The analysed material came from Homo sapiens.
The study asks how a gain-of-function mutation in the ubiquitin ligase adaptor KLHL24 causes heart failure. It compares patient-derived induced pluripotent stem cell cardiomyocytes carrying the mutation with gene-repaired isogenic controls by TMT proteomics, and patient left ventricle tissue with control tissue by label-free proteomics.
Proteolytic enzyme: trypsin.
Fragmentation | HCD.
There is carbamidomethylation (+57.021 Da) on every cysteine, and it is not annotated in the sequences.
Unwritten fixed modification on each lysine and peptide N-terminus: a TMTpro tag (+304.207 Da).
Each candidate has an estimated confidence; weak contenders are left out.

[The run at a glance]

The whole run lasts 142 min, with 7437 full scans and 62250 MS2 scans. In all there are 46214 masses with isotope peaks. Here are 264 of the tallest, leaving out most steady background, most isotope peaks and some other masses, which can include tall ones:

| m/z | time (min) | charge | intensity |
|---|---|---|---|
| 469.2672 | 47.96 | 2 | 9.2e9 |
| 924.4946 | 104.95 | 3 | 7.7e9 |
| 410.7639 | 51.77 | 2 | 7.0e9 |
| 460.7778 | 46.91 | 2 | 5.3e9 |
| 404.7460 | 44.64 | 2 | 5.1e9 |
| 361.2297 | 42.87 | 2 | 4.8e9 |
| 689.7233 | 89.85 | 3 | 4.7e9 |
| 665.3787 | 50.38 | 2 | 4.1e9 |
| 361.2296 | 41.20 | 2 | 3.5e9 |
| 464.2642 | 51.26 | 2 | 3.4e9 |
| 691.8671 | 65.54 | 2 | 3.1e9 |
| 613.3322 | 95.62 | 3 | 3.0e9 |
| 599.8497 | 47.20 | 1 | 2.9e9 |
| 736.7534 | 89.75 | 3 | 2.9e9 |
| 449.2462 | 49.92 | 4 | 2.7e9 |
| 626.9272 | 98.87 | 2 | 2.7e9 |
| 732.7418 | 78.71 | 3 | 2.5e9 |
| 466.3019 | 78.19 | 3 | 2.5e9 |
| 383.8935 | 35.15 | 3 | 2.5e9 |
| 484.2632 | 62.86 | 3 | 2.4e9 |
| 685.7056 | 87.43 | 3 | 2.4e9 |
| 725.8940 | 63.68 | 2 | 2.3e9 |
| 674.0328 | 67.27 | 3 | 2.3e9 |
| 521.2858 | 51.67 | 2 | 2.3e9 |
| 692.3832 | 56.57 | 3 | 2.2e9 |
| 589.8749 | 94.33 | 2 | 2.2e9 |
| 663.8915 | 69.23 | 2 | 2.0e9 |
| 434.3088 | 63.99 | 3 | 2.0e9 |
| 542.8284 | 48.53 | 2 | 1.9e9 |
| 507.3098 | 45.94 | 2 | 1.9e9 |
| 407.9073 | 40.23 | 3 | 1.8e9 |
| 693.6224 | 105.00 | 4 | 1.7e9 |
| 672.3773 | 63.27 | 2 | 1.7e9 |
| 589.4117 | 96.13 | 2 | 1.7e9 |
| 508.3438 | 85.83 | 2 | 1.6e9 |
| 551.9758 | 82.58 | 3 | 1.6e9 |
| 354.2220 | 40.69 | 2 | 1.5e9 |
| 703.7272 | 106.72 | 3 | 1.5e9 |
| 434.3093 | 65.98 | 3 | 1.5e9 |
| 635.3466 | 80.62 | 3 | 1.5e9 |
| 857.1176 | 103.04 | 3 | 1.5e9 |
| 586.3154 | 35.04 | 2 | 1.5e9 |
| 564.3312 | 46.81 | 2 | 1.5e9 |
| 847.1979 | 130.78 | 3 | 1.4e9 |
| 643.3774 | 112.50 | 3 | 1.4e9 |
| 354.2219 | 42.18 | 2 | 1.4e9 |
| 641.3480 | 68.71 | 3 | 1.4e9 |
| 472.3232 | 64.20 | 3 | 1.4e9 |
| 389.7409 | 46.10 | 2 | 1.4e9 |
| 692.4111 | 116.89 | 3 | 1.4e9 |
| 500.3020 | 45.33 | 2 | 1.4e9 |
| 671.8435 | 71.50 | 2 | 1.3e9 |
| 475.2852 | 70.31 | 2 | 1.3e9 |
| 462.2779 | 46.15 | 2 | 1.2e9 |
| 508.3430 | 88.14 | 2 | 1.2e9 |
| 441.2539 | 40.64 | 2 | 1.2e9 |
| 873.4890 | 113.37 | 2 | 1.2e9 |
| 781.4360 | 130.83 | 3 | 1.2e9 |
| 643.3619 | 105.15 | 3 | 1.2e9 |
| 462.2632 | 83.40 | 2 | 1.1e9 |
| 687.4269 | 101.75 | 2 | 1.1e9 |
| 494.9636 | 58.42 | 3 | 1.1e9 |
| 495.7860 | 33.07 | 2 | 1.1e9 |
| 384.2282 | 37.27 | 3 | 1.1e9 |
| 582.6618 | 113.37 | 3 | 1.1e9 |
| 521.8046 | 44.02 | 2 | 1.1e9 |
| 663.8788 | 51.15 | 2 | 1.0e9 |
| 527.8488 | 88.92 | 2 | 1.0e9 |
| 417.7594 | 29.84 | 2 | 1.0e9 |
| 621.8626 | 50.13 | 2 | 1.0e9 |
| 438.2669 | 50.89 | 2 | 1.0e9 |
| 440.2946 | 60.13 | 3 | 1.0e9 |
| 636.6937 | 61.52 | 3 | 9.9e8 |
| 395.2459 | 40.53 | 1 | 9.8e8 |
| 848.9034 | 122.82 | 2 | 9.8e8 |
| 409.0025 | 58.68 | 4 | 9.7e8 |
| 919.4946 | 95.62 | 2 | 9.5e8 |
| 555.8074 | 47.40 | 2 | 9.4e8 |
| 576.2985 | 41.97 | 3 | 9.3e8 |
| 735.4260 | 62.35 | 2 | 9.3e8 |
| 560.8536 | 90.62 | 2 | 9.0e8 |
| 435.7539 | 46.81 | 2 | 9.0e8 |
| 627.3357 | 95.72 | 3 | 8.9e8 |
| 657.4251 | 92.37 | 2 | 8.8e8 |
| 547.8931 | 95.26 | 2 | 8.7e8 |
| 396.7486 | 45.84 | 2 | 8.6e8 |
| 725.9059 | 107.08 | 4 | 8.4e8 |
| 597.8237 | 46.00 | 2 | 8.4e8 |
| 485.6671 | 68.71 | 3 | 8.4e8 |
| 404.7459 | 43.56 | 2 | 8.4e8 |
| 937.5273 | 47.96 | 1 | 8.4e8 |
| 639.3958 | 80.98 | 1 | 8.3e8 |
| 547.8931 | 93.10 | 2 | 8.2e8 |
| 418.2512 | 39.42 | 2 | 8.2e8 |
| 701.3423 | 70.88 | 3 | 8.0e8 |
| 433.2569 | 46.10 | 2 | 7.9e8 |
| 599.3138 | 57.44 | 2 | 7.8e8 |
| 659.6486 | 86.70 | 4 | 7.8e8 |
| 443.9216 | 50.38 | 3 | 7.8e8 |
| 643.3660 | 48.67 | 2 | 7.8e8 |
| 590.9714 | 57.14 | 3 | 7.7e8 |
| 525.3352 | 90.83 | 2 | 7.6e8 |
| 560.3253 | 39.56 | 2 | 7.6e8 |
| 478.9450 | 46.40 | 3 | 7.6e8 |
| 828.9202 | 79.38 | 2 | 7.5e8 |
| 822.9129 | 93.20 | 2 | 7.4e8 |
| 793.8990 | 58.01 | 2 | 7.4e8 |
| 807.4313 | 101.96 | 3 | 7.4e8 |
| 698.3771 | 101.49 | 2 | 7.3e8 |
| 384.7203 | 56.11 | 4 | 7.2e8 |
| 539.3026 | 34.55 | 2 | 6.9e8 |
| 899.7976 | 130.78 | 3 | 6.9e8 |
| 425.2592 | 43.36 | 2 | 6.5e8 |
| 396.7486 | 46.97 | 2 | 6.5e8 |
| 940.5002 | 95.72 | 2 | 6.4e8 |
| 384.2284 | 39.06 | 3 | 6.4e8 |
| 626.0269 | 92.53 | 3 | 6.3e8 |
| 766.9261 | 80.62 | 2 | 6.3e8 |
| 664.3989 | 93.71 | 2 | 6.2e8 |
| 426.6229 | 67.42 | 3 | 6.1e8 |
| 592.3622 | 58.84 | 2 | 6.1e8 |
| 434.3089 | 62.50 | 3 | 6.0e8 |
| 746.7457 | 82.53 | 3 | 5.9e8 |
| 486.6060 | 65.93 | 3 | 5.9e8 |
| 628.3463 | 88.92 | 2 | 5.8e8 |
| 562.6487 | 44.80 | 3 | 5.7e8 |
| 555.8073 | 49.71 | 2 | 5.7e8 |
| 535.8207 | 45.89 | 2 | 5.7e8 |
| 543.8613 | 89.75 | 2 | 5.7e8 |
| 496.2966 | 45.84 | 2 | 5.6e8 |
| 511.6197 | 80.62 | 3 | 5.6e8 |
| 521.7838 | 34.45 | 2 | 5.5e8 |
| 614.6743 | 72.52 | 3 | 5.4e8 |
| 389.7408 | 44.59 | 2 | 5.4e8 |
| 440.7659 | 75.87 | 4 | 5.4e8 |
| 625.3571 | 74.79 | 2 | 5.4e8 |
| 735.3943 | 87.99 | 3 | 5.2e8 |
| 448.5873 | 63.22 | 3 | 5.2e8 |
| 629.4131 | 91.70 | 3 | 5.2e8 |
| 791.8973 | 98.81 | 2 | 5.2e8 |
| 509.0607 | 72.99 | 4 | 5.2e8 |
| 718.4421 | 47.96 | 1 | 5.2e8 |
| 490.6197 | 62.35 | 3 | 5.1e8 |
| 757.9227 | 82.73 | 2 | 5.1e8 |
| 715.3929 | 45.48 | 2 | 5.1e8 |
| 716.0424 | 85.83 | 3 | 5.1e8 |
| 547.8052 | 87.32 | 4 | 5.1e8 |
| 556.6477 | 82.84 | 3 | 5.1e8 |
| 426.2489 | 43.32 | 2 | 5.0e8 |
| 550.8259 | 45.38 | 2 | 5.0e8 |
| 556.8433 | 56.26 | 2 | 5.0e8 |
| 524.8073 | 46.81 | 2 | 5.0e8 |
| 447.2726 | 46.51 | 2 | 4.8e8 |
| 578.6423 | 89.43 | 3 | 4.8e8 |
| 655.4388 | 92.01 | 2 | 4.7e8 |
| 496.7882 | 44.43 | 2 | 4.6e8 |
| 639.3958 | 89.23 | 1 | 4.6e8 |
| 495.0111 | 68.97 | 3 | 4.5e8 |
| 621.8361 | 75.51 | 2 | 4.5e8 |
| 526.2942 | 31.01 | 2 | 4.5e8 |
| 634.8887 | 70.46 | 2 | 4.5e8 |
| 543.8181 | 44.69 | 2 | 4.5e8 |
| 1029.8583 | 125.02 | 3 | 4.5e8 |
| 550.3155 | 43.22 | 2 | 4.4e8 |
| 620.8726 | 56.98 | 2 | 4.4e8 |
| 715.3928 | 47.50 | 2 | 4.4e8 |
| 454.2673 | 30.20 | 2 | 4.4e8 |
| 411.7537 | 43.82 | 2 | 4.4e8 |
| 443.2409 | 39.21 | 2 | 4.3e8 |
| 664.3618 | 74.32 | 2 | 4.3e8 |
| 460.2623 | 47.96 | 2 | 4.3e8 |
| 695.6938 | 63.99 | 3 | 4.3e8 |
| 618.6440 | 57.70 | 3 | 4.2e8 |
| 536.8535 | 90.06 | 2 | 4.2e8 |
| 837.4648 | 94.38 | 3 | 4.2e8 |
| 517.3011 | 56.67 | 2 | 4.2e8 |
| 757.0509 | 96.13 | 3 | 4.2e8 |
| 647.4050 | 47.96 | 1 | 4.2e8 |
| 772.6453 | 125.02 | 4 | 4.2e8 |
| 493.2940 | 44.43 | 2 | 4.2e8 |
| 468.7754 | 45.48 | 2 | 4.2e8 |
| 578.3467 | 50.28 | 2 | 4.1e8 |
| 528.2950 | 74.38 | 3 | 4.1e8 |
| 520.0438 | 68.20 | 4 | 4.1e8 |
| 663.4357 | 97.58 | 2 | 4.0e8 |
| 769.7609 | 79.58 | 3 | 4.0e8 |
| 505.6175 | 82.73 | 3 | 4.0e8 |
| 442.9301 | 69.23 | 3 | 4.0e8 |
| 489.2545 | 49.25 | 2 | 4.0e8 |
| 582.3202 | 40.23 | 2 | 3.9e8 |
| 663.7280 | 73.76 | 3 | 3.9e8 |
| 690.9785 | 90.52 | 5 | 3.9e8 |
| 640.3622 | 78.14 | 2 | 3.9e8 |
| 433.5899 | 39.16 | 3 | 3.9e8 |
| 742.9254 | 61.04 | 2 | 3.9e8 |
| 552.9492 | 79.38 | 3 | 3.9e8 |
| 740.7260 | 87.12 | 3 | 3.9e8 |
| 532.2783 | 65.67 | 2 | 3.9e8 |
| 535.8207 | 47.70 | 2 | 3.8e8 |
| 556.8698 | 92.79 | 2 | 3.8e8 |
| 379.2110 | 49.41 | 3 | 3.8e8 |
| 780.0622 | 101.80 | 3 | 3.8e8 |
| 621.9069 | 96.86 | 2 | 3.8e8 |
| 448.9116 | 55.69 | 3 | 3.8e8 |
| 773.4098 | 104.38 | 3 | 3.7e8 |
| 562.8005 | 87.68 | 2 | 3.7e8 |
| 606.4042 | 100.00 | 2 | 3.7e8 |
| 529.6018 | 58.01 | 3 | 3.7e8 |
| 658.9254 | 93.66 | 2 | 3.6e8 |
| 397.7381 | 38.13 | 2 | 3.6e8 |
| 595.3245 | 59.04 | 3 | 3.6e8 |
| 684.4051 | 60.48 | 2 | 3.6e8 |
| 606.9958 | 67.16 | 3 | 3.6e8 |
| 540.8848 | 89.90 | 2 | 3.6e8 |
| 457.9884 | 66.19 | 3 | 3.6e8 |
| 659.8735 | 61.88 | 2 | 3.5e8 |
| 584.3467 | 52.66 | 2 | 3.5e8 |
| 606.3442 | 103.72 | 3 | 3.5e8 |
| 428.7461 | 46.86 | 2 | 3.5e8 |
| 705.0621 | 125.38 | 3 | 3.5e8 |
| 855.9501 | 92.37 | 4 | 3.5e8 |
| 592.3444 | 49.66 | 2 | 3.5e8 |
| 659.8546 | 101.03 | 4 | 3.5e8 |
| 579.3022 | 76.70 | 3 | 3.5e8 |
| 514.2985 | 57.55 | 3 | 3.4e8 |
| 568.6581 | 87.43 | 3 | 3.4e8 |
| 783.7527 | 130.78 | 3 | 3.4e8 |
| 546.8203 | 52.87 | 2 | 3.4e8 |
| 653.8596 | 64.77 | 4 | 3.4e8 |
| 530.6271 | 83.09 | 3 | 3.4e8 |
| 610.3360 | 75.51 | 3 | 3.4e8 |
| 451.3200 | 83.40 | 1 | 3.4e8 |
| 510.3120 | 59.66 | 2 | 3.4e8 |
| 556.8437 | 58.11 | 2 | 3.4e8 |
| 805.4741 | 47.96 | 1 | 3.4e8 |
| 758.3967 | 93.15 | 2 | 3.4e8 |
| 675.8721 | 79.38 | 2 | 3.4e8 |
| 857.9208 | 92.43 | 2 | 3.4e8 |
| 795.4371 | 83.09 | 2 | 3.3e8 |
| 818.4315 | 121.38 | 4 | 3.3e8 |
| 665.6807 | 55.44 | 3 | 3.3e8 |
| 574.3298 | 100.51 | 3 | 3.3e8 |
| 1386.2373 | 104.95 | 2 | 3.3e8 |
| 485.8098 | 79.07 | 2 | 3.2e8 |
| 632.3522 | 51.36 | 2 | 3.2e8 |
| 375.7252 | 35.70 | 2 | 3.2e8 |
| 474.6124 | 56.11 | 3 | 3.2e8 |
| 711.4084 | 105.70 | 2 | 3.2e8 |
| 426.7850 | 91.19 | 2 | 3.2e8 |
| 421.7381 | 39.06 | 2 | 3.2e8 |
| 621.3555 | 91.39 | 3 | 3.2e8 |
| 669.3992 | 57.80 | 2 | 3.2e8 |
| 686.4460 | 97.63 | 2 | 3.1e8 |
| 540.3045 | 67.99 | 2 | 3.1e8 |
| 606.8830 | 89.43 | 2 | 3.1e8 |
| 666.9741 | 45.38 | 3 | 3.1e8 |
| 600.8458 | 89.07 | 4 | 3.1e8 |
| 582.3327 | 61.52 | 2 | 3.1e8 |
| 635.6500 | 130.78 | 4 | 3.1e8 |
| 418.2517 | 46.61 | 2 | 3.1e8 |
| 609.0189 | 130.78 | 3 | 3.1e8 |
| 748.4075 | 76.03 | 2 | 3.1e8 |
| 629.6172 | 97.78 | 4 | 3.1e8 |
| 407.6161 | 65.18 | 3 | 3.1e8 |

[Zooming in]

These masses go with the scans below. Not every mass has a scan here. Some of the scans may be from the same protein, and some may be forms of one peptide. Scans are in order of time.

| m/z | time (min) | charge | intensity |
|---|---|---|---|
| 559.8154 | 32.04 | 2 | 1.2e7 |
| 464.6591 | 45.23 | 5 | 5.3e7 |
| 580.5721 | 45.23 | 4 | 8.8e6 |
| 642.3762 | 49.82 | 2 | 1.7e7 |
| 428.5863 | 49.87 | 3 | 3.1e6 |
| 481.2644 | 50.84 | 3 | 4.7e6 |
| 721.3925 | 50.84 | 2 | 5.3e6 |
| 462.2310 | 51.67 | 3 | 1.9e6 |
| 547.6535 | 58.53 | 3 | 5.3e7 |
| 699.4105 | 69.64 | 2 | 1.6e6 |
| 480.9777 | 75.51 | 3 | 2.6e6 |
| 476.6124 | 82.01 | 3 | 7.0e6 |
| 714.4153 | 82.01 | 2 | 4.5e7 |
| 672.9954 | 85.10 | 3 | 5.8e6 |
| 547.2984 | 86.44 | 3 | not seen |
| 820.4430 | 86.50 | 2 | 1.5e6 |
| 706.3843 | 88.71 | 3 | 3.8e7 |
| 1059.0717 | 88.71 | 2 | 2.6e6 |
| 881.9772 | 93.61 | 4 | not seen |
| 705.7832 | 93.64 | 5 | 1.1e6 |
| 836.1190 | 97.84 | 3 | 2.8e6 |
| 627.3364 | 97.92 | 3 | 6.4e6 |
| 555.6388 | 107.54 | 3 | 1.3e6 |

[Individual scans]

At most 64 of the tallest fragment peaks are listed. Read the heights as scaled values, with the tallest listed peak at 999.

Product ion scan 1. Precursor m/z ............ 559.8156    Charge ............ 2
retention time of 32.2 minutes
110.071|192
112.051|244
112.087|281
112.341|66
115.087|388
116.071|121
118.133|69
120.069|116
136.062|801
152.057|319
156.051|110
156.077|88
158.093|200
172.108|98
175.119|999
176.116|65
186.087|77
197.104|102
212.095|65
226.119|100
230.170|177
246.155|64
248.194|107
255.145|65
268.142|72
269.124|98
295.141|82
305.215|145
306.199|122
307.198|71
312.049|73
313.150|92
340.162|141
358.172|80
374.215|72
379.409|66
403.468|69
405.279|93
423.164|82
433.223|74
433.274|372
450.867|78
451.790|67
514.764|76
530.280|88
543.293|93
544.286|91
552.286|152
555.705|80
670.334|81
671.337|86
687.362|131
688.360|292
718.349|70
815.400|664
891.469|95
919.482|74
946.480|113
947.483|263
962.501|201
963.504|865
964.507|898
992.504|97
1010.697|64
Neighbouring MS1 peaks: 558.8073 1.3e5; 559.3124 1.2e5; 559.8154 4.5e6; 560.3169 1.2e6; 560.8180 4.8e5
Proposed sequence: unassigned

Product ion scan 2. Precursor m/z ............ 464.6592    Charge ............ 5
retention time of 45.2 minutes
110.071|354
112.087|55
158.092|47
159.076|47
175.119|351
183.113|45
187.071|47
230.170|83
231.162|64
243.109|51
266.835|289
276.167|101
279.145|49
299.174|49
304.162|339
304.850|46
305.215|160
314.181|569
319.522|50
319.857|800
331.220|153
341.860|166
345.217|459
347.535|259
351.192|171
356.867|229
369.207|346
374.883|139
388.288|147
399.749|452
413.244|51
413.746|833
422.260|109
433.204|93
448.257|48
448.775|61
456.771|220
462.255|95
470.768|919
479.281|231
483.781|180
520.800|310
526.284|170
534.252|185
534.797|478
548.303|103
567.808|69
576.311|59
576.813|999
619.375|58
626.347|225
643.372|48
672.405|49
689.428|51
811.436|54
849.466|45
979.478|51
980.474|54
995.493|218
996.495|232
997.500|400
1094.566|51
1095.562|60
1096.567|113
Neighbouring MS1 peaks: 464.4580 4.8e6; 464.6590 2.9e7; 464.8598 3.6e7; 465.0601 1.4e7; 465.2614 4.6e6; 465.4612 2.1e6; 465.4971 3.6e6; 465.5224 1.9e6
Proposed sequence: RVEHNQVGEKTEER [secure]
From: Isoform Gamma of Lamina-associated polypeptide 2, isoforms beta/gamma (TMPO, P42167-2)
Fragment matches: Imm-H = 110.07; Imm-R-NH3 = 112.09; y1-NH3 = 158.09; internal GE-CO = 159.08; y1 = 175.12; internal GE = 187.07; b1(2+) = 231.16; internal NQ = 243.11; b4(3+) = 276.17; y2 = 304.16; intact tag = 305.22; b5(3+) = 314.18; b3(2+) = 345.22; b6(3+) = 356.87; b4(2+) = 413.75; y3 = 433.20; b5-NH3(2+) = 462.26; b5(2+) = 470.77; y5(2+) = 483.78; b6-NH3(2+) = 526.28; y4 = 534.25; b6(2+) = 534.80; y6(2+) = 548.30; y7-H2O(2+) = 567.81; y7(2+) = 576.81; internal GEK = 619.38; y8(2+) = 626.35; b3-NH3 = 672.41; b3 = 689.43

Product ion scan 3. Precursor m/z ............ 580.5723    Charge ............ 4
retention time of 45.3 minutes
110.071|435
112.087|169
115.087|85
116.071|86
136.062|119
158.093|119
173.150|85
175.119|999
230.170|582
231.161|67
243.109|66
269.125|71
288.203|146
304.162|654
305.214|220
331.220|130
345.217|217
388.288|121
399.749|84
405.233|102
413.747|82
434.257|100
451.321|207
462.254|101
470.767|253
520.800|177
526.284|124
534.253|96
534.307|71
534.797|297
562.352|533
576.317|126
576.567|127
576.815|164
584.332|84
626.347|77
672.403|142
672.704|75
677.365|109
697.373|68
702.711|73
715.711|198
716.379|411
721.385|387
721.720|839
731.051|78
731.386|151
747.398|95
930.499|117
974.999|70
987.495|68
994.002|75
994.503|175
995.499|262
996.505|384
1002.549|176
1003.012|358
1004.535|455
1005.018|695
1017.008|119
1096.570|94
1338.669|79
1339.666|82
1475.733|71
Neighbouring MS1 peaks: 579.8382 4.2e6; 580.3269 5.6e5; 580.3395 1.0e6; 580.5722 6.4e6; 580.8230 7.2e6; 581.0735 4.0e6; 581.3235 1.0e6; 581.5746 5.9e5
The same neutral mass as scan 2, in a different charge state and at about the same time. The peaks in common include scan 2's b4(2+), b5(2+), b6(2+), y1, y2, y4, y7(2+) and y8(2+).
Proposed sequence: RVEHNQVGEKTEER [secure]
From: Isoform Gamma of Lamina-associated polypeptide 2, isoforms beta/gamma (TMPO, P42167-2)
Fragment matches: Imm-H = 110.07; Imm-R-NH3 = 112.09; y1-NH3 = 158.09; y1 = 175.12; b1(2+) = 231.16; y2 = 304.16; intact tag = 305.21; b3(2+) = 345.22; b4-NH3(2+) = 405.23; b4(2+) = 413.75; b5-NH3(2+) = 462.25; b5(2+) = 470.77; b6-NH3(2+) = 526.28; y4 = 534.25; b6(2+) = 534.80; precursor-NH3(4+) = 576.32; precursor-NH3(4+) M+1 = 576.57; y7(2+) = 576.82; b7(2+) = 584.33; y8(2+) = 626.35; b3-NH3 = 672.40; b12(3+) = 672.70; b9(2+) = 677.37; y10(2+) = 747.40

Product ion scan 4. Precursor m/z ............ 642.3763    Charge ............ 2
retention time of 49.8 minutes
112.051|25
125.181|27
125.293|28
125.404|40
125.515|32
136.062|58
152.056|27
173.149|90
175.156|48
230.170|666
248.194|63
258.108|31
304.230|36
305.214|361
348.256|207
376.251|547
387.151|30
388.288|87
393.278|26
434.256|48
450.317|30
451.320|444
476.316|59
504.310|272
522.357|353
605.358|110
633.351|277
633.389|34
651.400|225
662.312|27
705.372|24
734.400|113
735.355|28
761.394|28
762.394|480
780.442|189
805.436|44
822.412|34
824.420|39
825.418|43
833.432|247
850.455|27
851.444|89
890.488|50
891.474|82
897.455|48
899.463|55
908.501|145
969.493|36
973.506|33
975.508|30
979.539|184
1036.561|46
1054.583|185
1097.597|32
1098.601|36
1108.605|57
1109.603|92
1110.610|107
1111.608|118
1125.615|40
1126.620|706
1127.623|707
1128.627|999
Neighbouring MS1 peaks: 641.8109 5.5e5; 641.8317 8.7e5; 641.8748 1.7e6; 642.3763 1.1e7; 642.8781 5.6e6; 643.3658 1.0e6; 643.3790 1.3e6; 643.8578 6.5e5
Proposed sequence: AAGEEAK [secure]
From: Autism susceptibility gene 2 protein (AUTS2, Q8WXX7)
Fragment matches: internal AGE = 258.11; intact tag = 305.21; a1 = 348.26; b1 = 376.25; internal AGEE = 387.15; y1 = 451.32; a3 = 476.32; b3 = 504.31; y2 = 522.36; a4 = 605.36; b4 = 633.35; y3-H2O = 633.39; y3 = 651.40; a5 = 734.40; b5 = 762.39; y4 = 780.44; a6 = 805.44; b6 = 833.43; y6-H2O = 890.49; y6-NH3 = 891.47; y6 = 908.50

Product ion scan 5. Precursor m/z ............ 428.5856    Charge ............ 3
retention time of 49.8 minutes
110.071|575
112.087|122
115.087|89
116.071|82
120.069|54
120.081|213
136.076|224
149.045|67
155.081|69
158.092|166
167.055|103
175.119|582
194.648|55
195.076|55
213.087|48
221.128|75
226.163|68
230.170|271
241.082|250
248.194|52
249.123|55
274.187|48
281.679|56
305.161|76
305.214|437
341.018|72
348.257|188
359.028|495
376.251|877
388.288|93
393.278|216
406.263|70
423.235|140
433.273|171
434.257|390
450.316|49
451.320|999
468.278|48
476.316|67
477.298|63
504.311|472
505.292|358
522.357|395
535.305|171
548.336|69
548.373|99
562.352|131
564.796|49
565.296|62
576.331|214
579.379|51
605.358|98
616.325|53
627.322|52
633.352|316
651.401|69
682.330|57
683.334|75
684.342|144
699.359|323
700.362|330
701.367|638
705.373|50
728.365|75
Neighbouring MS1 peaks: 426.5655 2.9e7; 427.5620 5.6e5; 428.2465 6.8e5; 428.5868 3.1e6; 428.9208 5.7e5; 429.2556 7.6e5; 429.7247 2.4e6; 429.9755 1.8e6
Same neutral mass as scan 4, at another charge and at about the same time. Recurring here: that scan's b1, b3, b4, y1, y2 and y3.
Proposed sequence: AAGEEAK [probable]
From: Autism susceptibility gene 2 protein (AUTS2, Q8WXX7)
Fragment matches: y1(2+) = 226.16; intact tag = 305.21; a1 = 348.26; b1 = 376.25; y1 = 451.32; a3 = 476.32; b3 = 504.31; y2 = 522.36; a4 = 605.36; b4 = 633.35; y3 = 651.40

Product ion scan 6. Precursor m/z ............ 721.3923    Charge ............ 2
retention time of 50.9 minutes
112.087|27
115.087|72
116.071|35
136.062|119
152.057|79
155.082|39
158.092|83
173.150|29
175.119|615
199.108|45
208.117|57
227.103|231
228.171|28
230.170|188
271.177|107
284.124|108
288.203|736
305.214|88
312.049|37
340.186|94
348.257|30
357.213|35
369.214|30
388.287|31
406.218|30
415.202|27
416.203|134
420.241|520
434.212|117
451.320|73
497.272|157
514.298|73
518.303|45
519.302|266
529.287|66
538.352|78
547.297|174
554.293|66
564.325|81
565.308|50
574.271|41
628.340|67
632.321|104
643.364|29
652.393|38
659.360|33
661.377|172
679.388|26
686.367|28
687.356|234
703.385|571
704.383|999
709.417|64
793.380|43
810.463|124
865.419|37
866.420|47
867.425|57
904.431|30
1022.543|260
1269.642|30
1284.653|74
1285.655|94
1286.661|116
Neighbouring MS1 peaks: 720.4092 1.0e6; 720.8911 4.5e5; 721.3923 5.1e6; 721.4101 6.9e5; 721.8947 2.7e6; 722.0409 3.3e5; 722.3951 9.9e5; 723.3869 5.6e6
Proposed sequence: DPDTGNSK [secure]
From: Splicing factor 3B subunit 4 (SF3B4, Q15427)
Fragment matches: intact tag = 305.21; b1 = 420.24; y1 = 451.32; y2 = 538.35; b3 = 632.32; y3 = 652.39; y4 = 709.42; y5 = 810.46; b6 = 904.43; y7 = 1022.54

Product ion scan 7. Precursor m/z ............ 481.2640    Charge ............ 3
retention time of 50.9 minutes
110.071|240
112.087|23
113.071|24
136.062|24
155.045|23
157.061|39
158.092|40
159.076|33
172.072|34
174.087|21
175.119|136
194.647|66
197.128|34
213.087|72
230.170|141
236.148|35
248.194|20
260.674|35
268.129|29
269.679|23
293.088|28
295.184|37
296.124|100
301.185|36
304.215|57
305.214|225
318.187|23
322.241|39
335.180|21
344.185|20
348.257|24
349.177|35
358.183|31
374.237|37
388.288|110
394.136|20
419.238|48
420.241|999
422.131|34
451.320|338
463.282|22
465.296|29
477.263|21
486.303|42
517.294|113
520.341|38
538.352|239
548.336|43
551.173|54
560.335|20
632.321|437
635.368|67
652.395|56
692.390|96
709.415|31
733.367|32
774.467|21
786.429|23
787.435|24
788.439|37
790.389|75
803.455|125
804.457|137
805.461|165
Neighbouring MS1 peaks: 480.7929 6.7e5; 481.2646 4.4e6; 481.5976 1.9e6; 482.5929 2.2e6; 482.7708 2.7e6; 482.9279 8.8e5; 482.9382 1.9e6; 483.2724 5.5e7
Same neutral mass as scan 6, in a different charge state and at about the same time. Recurring here: scan 6's b1, b3, y1, y2, y3 and y4.
Proposed sequence: DPDTGNSK [secure]
From: Splicing factor 3B subunit 4 (SF3B4, Q15427)
Fragment matches: internal TG = 159.08; internal GN = 172.07; internal PD = 213.09; y2-H2O(2+) = 260.67; y2(2+) = 269.68; intact tag = 305.21; y3-NH3(2+) = 318.19; b1 = 420.24; y1 = 451.32; b2 = 517.29; y2-H2O = 520.34; y2 = 538.35; b3 = 632.32; y3-NH3 = 635.37; y3 = 652.40; y4-NH3 = 692.39; y4 = 709.42; b4 = 733.37; b5 = 790.39

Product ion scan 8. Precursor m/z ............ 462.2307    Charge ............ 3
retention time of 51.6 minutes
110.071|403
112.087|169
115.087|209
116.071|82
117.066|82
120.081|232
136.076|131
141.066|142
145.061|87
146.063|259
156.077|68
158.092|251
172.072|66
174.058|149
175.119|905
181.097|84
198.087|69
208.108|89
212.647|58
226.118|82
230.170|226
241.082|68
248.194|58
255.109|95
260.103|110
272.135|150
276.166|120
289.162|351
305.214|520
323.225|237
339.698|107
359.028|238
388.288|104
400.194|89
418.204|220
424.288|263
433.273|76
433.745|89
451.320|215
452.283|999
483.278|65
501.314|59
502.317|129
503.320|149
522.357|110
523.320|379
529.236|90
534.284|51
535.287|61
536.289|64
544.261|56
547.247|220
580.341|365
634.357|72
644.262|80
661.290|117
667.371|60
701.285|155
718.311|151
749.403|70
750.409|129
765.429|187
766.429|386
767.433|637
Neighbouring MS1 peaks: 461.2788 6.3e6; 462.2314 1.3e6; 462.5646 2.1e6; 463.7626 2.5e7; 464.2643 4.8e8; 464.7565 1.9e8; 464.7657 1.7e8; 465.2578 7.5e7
Proposed sequence: FAGSGNEENR [secure]
From: NHL repeat-containing protein 2 (NHLRC2, Q8NBF2)
Fragment matches: Imm-R-NH3 = 112.09; internal GS-CO = 117.07; Imm-F = 120.08; internal GS = 145.06; y1-NH3 = 158.09; internal GN = 172.07; y1 = 175.12; y2-NH3 = 272.14; y2 = 289.16; intact tag = 305.21; y3-H2O = 400.19; y3 = 418.20; a1 = 424.29; b1 = 452.28; b2 = 523.32; y4-H2O = 529.24; y4 = 547.25; b3 = 580.34; y5-NH3 = 644.26; y5 = 661.29; b4 = 667.37; y6-NH3 = 701.29; y6 = 718.31

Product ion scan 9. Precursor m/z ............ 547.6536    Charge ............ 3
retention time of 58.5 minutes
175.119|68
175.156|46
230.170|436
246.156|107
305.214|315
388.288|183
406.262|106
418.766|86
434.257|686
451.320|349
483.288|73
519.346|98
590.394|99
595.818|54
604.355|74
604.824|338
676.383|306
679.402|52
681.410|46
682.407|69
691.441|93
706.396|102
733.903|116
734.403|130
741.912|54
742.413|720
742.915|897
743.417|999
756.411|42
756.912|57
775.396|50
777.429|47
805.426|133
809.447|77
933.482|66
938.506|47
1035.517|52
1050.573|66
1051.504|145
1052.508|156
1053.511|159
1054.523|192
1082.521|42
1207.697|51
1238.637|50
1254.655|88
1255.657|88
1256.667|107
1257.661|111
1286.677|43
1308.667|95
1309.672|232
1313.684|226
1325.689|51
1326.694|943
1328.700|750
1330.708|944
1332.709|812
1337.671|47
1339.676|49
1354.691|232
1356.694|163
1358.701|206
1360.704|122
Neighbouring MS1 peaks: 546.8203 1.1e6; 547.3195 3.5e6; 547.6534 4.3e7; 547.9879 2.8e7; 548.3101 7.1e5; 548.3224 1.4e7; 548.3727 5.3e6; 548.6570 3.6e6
Proposed sequence: ELEEQTRK [secure]
From: Radixin (RDX, P35241)
Fragment matches: intact tag = 305.21; a1 = 406.26; y4(2+) = 418.77; b1 = 434.26; y1 = 451.32; y5(2+) = 483.29; a2 = 519.35; y2-NH3 = 590.39; b7(2+) = 595.82; y7(2+) = 604.36; b3 = 676.38; y3-NH3 = 691.44; a4 = 777.43; b4 = 805.43; b5 = 933.48; y7 = 1207.70

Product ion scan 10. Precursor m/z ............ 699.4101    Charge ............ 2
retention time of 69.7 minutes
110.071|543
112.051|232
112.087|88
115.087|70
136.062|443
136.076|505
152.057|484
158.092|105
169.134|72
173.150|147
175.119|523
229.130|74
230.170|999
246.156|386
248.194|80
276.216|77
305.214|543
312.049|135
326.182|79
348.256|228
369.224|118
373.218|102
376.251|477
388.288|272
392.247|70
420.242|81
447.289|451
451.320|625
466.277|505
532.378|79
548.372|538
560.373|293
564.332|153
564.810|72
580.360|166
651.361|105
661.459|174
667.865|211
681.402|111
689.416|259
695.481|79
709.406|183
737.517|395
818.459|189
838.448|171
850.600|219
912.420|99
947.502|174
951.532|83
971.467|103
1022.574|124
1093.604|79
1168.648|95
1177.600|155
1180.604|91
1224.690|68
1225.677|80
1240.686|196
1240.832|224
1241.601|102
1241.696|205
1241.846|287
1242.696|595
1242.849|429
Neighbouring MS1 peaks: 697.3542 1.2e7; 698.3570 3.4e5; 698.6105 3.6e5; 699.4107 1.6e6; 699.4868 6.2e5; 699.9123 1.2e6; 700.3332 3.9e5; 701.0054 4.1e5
Proposed sequence: AALEEEK [secure]
From: NF-X1-type zinc finger protein NFXL1 (NFXL1, Q6ZNB6)
Fragment matches: intact tag = 305.21; a1 = 348.26; b1 = 376.25; b2 = 447.29; y1 = 451.32; a3 = 532.38; b3 = 560.37; y2 = 580.36; b4 = 689.42; y3 = 709.41; b5 = 818.46; y4 = 838.45; b6 = 947.50; y5 = 951.53; y6 = 1022.57

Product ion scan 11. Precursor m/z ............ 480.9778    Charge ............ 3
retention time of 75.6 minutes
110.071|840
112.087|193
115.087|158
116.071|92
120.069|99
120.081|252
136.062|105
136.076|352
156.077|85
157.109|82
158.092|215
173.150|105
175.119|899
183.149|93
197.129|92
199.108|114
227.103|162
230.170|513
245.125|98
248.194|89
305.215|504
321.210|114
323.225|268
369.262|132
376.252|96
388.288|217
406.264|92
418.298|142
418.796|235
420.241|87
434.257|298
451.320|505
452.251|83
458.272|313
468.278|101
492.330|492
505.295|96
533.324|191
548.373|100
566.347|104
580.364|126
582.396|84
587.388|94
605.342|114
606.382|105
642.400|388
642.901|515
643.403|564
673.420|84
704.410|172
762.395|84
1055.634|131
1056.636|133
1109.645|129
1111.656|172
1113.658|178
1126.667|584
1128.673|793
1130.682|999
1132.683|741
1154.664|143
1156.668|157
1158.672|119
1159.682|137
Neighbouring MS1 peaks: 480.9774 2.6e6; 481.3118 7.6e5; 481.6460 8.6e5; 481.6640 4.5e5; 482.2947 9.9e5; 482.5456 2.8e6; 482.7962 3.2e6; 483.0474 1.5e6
Proposed sequence: KVFPVSR [probable]
From: GTPase Era, mitochondrial (ERAL1, O75616)
Fragment matches: Imm-R-NH3 = 112.09; Imm-F = 120.08; y1-H2O = 157.11; y1-NH3 = 158.09; y1 = 175.12; y2-NH3 = 245.13; intact tag = 305.22; b1(2+) = 369.26; b2(2+) = 418.80; y4 = 458.27; b3(2+) = 492.33; y5 = 605.34; y6 = 704.41

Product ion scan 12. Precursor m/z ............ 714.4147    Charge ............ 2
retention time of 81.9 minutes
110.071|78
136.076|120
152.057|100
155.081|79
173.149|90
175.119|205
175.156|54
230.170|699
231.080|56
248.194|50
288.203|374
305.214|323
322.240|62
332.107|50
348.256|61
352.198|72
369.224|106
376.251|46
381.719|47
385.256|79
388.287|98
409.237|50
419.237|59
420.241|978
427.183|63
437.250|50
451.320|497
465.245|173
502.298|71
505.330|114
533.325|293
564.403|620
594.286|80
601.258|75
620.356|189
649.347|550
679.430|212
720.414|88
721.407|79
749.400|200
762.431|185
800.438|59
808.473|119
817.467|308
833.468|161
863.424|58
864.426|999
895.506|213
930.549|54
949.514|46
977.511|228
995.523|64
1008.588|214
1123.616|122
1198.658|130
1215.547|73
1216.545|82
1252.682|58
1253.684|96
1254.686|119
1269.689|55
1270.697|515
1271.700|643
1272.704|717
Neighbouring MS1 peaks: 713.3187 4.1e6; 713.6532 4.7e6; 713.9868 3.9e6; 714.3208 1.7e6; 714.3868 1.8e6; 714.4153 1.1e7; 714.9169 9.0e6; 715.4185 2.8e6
Proposed sequence: DISEDLK [uncertain]; DISEDIK [uncertain]
I/L variants: identical fragment masses.
From: Transmembrane protein 245 (TMEM245, Q9H330) (or a close relative)
Fragment matches, taking the likeliest candidate: intact tag = 305.21; internal SED = 332.11; b1 = 420.24; y1 = 451.32; a2 = 505.33; b2 = 533.33; y2 = 564.40; b3 = 620.36; y3 = 679.43; a4 = 721.41; b4 = 749.40; y4 = 808.47; b5 = 864.43; y5 = 895.51; a6 = 949.51; b6 = 977.51; y6 = 1008.59

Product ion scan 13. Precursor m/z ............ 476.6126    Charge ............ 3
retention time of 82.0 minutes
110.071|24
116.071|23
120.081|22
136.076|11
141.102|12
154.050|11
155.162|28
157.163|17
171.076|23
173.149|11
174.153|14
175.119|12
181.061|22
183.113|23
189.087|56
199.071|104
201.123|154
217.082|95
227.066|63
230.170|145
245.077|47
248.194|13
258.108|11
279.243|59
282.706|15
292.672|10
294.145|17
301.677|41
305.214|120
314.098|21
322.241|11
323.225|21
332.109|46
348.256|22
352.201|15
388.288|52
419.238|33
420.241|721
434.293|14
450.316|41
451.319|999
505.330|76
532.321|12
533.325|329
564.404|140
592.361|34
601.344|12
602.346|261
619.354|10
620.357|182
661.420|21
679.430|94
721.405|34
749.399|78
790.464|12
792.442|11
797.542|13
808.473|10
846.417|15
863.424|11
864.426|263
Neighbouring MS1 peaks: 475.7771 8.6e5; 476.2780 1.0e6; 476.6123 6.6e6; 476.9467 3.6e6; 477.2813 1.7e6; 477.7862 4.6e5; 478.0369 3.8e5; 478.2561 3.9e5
Proposed sequence: DISEDLK [uncertain]; DISEDIK [uncertain]
I/L variants: identical fragment masses.
From: Transmembrane protein 245 (TMEM245, Q9H330) (or a close relative)
Fragment matches, taking the likeliest candidate: internal IS-H2O = 183.11; internal SE-CO = 189.09; internal SE-H2O = 199.07; internal IS = 201.12; internal SE = 217.08; internal ED-H2O = 227.07; internal ED = 245.08; y2(2+) = 282.71; intact tag = 305.21; internal SED-H2O = 314.10; internal SED = 332.11; b1 = 420.24; y1-NH3 = 434.29; y1 = 451.32; a2 = 505.33; b2 = 533.33; y2 = 564.40; a3 = 592.36; b3-H2O = 602.35; b3 = 620.36; y3-H2O = 661.42; y3 = 679.43; a4 = 721.41; b4 = 749.40; y4-H2O = 790.46; y4 = 808.47; b5-H2O = 846.42; b5 = 864.43

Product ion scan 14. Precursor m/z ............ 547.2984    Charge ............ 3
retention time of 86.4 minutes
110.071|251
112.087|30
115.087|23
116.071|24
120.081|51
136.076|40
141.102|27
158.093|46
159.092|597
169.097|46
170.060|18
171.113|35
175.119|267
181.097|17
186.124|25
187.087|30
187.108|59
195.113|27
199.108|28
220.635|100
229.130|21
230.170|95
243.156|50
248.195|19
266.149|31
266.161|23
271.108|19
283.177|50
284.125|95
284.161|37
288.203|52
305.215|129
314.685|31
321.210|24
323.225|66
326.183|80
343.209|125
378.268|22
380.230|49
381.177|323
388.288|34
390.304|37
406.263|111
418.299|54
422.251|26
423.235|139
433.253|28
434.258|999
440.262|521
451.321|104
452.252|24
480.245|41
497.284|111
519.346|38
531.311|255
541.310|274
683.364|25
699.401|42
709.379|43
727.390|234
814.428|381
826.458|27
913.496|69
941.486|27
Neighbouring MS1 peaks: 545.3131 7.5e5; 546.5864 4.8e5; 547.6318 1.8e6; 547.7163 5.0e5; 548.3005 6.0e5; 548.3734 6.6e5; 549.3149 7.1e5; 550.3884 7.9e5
Proposed sequence: EPPADVWTPPAR [secure]
From: E3 ubiquitin/ISG15 ligase TRIM25 (TRIM25, Q14258)
Fragment matches: Imm-R-NH3 = 112.09; internal PA-CO = 141.10; y1-NH3 = 158.09; Imm-W = 159.09; internal PA = 169.10; internal TP-CO = 171.11; y1 = 175.12; internal TP-H2O = 181.10; internal PP = 195.11; internal TP = 199.11; y4(2+) = 220.64; y2-NH3 = 229.13; internal PPA = 266.15; internal PAD = 284.13; intact tag = 305.22; y3-NH3 = 326.18; y3 = 343.21; internal PPAD = 381.18; a1 = 406.26; y4-H2O = 422.25; y4-NH3 = 423.24; b1 = 434.26; y4 = 440.26; internal PPADV = 480.25; b2 = 531.31; y5 = 541.31; b4 = 699.40; y6-H2O = 709.38; y6 = 727.39; b5 = 814.43; y7 = 826.46; b6 = 913.50; y8 = 941.49

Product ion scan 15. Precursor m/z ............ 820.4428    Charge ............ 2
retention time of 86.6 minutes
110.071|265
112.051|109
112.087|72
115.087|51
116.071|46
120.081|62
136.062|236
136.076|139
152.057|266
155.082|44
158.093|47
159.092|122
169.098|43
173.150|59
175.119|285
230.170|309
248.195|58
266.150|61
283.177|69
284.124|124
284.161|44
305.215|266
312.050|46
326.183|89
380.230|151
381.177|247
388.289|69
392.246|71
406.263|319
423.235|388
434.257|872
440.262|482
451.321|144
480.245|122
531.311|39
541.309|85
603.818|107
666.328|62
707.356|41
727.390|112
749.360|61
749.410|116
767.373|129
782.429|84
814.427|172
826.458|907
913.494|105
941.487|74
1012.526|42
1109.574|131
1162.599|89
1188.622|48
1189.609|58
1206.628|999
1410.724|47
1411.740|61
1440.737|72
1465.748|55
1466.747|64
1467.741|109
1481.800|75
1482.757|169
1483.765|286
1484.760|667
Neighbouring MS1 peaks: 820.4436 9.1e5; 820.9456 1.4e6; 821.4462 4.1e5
The same neutral mass as scan 14, in a different charge state and at about the same time. Shared peaks include that scan's b5, b6, y1, y4, y5, y6, y7 and y8.
Proposed sequence: EPPADVWTPPAR [secure]
From: E3 ubiquitin/ISG15 ligase TRIM25 (TRIM25, Q14258)
Fragment matches: Imm-R-NH3 = 112.09; y1-NH3 = 158.09; Imm-W = 159.09; internal PA = 169.10; y1 = 175.12; internal PPA = 266.15; internal PAD = 284.12; intact tag = 305.22; y3-NH3 = 326.18; internal PPAD = 381.18; a1 = 406.26; y4-NH3 = 423.24; b1 = 434.26; y4 = 440.26; internal PPADV = 480.25; b2 = 531.31; y5 = 541.31; y11(2+) = 603.82; internal PPADVW = 666.33; y6 = 727.39; b5 = 814.43; y7 = 826.46; b6 = 913.49; y8 = 941.49; y9 = 1012.53; y10 = 1109.57; y11-H2O = 1188.62; y11-NH3 = 1189.61; y11 = 1206.63

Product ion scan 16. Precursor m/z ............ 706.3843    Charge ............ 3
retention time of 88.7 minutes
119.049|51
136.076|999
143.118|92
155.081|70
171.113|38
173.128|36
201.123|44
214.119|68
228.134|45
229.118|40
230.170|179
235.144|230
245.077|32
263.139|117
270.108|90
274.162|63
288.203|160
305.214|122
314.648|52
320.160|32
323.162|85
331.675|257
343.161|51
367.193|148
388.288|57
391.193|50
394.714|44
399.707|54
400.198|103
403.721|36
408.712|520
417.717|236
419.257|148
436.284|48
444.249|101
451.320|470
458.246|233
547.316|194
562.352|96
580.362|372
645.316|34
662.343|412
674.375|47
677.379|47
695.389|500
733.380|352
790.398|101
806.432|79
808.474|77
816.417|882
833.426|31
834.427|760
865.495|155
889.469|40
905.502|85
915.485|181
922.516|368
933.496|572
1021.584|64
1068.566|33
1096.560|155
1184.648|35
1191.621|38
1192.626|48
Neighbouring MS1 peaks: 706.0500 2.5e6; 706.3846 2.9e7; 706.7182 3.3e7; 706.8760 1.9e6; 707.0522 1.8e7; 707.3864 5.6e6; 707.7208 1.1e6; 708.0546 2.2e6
Proposed sequence: NQDATVYVGGLDEK [secure]
From: Splicing factor 3B subunit 4 (SF3B4, Q15427)
Fragment matches: Imm-Y = 136.08; internal GL-CO = 143.12; internal GL = 171.11; internal TV-CO = 173.13; internal TV = 201.12; internal VGG = 214.12; internal GGL = 228.13; internal LD = 229.12; internal VY-CO = 235.14; internal DE = 245.08; internal VY = 263.14; intact tag = 305.21; internal YVG = 320.16; internal GGLD = 343.16; b1 = 419.26; y1 = 451.32; b2 = 547.32; y2-H2O = 562.35; y2 = 580.36; b3-NH3 = 645.32; b3 = 662.34; y3-H2O = 677.38; y3 = 695.39; b4 = 733.38; a5 = 806.43; y4 = 808.47; b5-H2O = 816.42; b5 = 834.43; y5 = 865.50; a6 = 905.50; b6-H2O = 915.49; y6 = 922.52; b6 = 933.50; y7 = 1021.58; a7 = 1068.57; b7 = 1096.56; y8 = 1184.65

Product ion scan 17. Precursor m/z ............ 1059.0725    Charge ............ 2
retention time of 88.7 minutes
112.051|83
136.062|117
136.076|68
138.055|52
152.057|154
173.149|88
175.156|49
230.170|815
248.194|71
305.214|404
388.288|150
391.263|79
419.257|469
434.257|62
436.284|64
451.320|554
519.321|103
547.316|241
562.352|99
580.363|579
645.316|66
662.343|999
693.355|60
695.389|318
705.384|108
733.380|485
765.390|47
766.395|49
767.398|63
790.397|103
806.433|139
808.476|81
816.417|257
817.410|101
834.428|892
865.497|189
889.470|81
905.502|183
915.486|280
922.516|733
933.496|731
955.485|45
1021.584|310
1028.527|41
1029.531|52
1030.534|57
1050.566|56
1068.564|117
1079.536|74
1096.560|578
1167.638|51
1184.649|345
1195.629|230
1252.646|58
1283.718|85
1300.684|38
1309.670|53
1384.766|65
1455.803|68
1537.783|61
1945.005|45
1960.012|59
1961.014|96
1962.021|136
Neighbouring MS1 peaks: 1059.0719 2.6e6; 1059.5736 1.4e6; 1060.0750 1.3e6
The same neutral mass as scan 16, in a different charge state and at about the same time. Recurring here: that scan's y1, y2, y3, y4, y5, y6, y7 and y8.
Proposed sequence: NQDATVYVGGLDEK [secure]
From: Splicing factor 3B subunit 4 (SF3B4, Q15427)
Fragment matches: Imm-Y = 136.08; intact tag = 305.21; a1 = 391.26; b1 = 419.26; y1 = 451.32; a2 = 519.32; b2 = 547.32; y2-H2O = 562.35; y2 = 580.36; b3-NH3 = 645.32; b3 = 662.34; y3 = 695.39; a4 = 705.38; b4 = 733.38; a5 = 806.43; y4 = 808.48; b5-H2O = 816.42; b5 = 834.43; y5 = 865.50; a6 = 905.50; b6-H2O = 915.49; y6 = 922.52; b6 = 933.50; y7 = 1021.58; precursor-NH3(2+) = 1050.57; a7 = 1068.56; b7-NH3 = 1079.54; b7 = 1096.56; a8 = 1167.64; y8 = 1184.65; b8 = 1195.63; b9 = 1252.65; y9 = 1283.72; b10 = 1309.67; y10 = 1384.77; y11 = 1455.80; b12 = 1537.78

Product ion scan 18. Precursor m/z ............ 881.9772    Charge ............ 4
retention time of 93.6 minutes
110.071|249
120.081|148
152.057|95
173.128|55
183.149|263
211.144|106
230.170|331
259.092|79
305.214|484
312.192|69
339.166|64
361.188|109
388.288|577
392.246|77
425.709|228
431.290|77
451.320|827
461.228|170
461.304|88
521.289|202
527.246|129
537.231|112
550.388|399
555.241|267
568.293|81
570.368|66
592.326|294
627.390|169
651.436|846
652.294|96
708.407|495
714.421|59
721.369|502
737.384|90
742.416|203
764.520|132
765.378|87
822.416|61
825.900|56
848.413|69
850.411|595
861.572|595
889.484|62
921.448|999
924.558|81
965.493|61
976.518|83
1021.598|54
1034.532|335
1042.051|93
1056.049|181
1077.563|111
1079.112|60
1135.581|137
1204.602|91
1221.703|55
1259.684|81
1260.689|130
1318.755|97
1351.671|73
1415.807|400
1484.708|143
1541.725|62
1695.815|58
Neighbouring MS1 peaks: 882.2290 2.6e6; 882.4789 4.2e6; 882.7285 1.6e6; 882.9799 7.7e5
Proposed sequence: SEAEEAITSFNGHKPPGSSEPITVK [probable]
From: ELAV-like protein 1 (ELAVL1, Q15717)
Fragment matches: Imm-H = 110.07; Imm-F = 120.08; internal PI-CO = 183.15; internal PI = 211.14; internal EE = 259.09; intact tag = 305.21; internal PIT = 312.19; internal PPGS = 339.17; b1 = 392.25; y5(2+) = 431.29; y1 = 451.32; b2 = 521.29; y2 = 550.39; internal PPGSSE = 555.24; internal HK = 570.37; b3 = 592.33; internal GHK = 627.39; y3 = 651.44; y11(2+) = 708.41; b4 = 721.37; y4 = 764.52; a5 = 822.42; b5 = 850.41; y5 = 861.57; b6 = 921.45; y12(2+) = 924.56; y14(2+) = 1021.60; b7 = 1034.53; b8 = 1135.58; b9-H2O = 1204.60; y9 = 1221.70; y10 = 1318.76; b10-H2O = 1351.67; y11 = 1415.81

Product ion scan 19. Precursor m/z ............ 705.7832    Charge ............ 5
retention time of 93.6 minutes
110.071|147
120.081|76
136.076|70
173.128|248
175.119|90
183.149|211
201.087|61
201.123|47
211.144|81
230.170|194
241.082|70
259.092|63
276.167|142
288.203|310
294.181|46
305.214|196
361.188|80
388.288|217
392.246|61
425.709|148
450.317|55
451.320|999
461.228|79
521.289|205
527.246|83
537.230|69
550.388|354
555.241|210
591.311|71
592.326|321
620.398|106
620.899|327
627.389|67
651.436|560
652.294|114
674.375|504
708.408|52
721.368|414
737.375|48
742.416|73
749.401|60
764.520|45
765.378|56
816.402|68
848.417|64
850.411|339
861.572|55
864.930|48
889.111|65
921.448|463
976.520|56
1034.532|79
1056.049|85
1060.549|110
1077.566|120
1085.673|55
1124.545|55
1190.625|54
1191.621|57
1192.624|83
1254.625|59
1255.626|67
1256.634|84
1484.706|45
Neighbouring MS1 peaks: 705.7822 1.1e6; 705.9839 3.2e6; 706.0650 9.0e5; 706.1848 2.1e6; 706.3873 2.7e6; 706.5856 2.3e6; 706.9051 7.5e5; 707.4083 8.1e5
Same neutral mass as scan 18, at another charge and at about the same time. The peaks in common include that scan's b6, b7, y1, y2, y3, y4, y5 and y11(2+).
Proposed sequence: SEAEEAITSFNGHKPPGSSEPITVK [probable]
From: ELAV-like protein 1 (ELAVL1, Q15717)
Fragment matches: Imm-H = 110.07; Imm-F = 120.08; internal TV-CO = 173.13; internal PI-CO = 183.15; internal EA = 201.09; internal TV = 201.12; internal PI = 211.14; internal EE-H2O = 241.08; internal EE = 259.09; intact tag = 305.21; b1 = 392.25; y1 = 451.32; b2 = 521.29; y2 = 550.39; internal PPGSSE = 555.24; b3 = 592.33; internal GHK = 627.39; y3 = 651.44; y11(2+) = 708.41; b4 = 721.37; y4 = 764.52; b5 = 850.41; y5 = 861.57; b6 = 921.45; b7 = 1034.53

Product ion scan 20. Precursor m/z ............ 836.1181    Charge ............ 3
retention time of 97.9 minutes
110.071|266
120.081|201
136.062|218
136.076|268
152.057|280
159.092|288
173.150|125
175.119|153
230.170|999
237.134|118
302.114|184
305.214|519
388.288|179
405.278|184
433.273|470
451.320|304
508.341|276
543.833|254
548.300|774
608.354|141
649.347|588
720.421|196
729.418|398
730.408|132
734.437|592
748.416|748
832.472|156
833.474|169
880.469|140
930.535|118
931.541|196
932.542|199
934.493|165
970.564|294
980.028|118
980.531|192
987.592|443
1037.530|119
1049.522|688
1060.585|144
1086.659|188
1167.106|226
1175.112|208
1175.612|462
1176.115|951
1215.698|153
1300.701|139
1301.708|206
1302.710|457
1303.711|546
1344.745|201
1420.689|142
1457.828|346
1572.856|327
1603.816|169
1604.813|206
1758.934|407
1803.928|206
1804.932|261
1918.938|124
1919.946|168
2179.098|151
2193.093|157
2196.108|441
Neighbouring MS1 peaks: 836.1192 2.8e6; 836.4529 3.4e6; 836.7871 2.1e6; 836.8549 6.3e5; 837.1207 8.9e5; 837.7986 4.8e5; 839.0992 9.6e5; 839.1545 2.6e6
Proposed sequence: QDTVWDIEEVPRPEGK [secure]
From: Trinucleotide repeat-containing gene 6B protein (TNRC6B, Q9UPQ9)
Fragment matches: Imm-W = 159.09; internal WD = 302.11; intact tag = 305.21; a1 = 405.28; b1 = 433.27; y1 = 451.32; y2 = 508.34; y7(2+) = 543.83; b2 = 548.30; y8(2+) = 608.35; b3 = 649.35; a4 = 720.42; y10(2+) = 729.42; b4-H2O = 730.41; y4 = 734.44; b4 = 748.42; b5 = 934.49; y6-NH3 = 970.56; y14(2+) = 980.03; y14(2+) M+1 = 980.53; y6 = 987.59; b6 = 1049.52; y7 = 1086.66; y8 = 1215.70; y9 = 1344.75; b9 = 1420.69; y10 = 1457.83; y11 = 1572.86; y12 = 1758.93

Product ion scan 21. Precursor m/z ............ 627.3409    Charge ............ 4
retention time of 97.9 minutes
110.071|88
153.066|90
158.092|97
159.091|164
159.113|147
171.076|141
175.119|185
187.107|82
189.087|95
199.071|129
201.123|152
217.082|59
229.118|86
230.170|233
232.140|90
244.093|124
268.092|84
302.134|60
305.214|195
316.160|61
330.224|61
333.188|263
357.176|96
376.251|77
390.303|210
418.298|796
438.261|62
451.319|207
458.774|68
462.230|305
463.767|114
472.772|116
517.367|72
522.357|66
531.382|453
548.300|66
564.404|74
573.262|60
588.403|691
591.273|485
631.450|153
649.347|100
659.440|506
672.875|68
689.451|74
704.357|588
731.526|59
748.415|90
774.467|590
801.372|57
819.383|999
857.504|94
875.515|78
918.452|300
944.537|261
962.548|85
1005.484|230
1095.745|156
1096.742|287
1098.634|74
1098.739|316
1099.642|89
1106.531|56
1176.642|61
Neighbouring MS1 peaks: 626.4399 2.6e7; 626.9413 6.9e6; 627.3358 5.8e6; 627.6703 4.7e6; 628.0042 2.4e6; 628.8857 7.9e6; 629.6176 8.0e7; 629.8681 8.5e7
The same neutral mass as scan 20, at another charge and at about the same time. Recurring here: scan 20's b2, b3, b4 and y1.
Proposed sequence: QDTVWDIEEVPRPEGK [favoured]
From: Trinucleotide repeat-containing gene 6B protein (TNRC6B, Q9UPQ9), if the peptide is right
Fragment matches: Imm-W = 159.09; intact tag = 305.21; y1 = 451.32; b2 = 548.30; b3 = 649.35; y9(2+) = 672.88; b4 = 748.42

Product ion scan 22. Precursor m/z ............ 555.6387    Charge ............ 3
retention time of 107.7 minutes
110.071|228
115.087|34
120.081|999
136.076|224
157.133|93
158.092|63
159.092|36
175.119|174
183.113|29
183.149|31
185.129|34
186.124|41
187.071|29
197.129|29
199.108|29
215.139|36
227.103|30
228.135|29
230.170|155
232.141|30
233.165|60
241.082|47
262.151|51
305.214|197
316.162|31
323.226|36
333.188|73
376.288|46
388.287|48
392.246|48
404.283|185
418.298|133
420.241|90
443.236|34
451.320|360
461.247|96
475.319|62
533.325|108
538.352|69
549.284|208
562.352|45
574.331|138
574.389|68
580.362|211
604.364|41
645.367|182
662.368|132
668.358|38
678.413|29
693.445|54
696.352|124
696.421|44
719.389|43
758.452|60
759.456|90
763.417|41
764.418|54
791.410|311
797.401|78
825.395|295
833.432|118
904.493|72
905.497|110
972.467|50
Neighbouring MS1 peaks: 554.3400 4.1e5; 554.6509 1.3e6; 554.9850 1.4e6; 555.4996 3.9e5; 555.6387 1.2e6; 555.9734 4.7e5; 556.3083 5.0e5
Proposed sequence: DEFEFLEK [secure]
From: E3 ubiquitin/ISG15 ligase TRIM25 (TRIM25, Q14258)
Fragment matches: Imm-F = 120.08; intact tag = 305.21; a1 = 392.25; b1 = 420.24; y1 = 451.32; b2 = 549.28; y2-H2O = 562.35; y2 = 580.36; a3 = 668.36; y3 = 693.45; b3 = 696.35; a4 = 797.40; b4 = 825.40; b5 = 972.47
Looks chimeric with: VEEELLALQTGR, charge 3, m/z 554.65; its peaks: y1 = 175.12; y2 = 232.14; y3 = 333.19; y4 = 461.25; b2 = 533.33; y5 = 574.33; y6 = 645.37; b3 = 662.37; y7 = 758.45; b4 = 791.41; b5 = 904.49

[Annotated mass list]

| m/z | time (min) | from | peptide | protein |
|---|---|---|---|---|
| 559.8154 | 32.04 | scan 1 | unknown | - |
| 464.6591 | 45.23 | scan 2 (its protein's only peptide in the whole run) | RVEHNQVGEKTEER | TMPO (rests on one peptide) |
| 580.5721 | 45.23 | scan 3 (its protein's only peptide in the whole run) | RVEHNQVGEKTEER | TMPO (rests on one peptide) |
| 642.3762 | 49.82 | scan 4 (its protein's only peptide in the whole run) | AAGEEAK | AUTS2 (rests on one peptide) |
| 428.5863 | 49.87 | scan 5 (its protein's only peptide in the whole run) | AAGEEAK | AUTS2 (rests on one peptide) |
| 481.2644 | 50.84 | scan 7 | DPDTGNSK | SF3B4 |
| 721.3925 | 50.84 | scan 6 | DPDTGNSK | SF3B4 |
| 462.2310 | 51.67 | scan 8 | FAGSGNEENR | NHLRC2 |
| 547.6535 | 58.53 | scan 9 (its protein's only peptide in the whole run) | ELEEQTRK | RDX (rests on one peptide) |
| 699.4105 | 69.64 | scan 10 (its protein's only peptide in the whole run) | AALEEEK | NFXL1 (rests on one peptide) |
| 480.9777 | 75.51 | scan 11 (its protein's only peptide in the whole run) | KVFPVSR | ERAL1 (rests on one peptide) |
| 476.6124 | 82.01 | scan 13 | DISEDLK (I or L uncertain) | TMEM245 (or a close relative) |
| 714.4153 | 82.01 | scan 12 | DISEDLK (I or L uncertain) | TMEM245 (or a close relative) |
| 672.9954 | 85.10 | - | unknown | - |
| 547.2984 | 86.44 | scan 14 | EPPADVWTPPAR | TRIM25 |
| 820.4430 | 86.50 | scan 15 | EPPADVWTPPAR | TRIM25 |
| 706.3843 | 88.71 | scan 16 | NQDATVYVGGLDEK | SF3B4 |
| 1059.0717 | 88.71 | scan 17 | NQDATVYVGGLDEK | SF3B4 |
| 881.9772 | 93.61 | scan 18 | SEAEEAITSFNGHKPPGSSEPITVK | ELAVL1 |
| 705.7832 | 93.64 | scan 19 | SEAEEAITSFNGHKPPGSSEPITVK | ELAVL1 |
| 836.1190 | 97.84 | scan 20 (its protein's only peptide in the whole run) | QDTVWDIEEVPRPEGK | TNRC6B (rests on one peptide) |
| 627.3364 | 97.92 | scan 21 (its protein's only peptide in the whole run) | QDTVWDIEEVPRPEGK (uncertain) | TNRC6B, if the peptide is right (rests on one peptide) |
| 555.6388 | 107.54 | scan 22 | DEFEFLEK | TRIM25 |

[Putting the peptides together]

- Scans 6, 7, 16 and 17: 2 peptides of Splicing factor 3B subunit 4 (SF3B4, Q15427). These scans cover residues 10-23 and 135-142 of its 424 residues.
- Scans 14, 15 and 22: 2 peptides of E3 ubiquitin/ISG15 ligase TRIM25 (TRIM25, Q14258). These scans cover residues 84-95 and 303-310 of its 630 residues.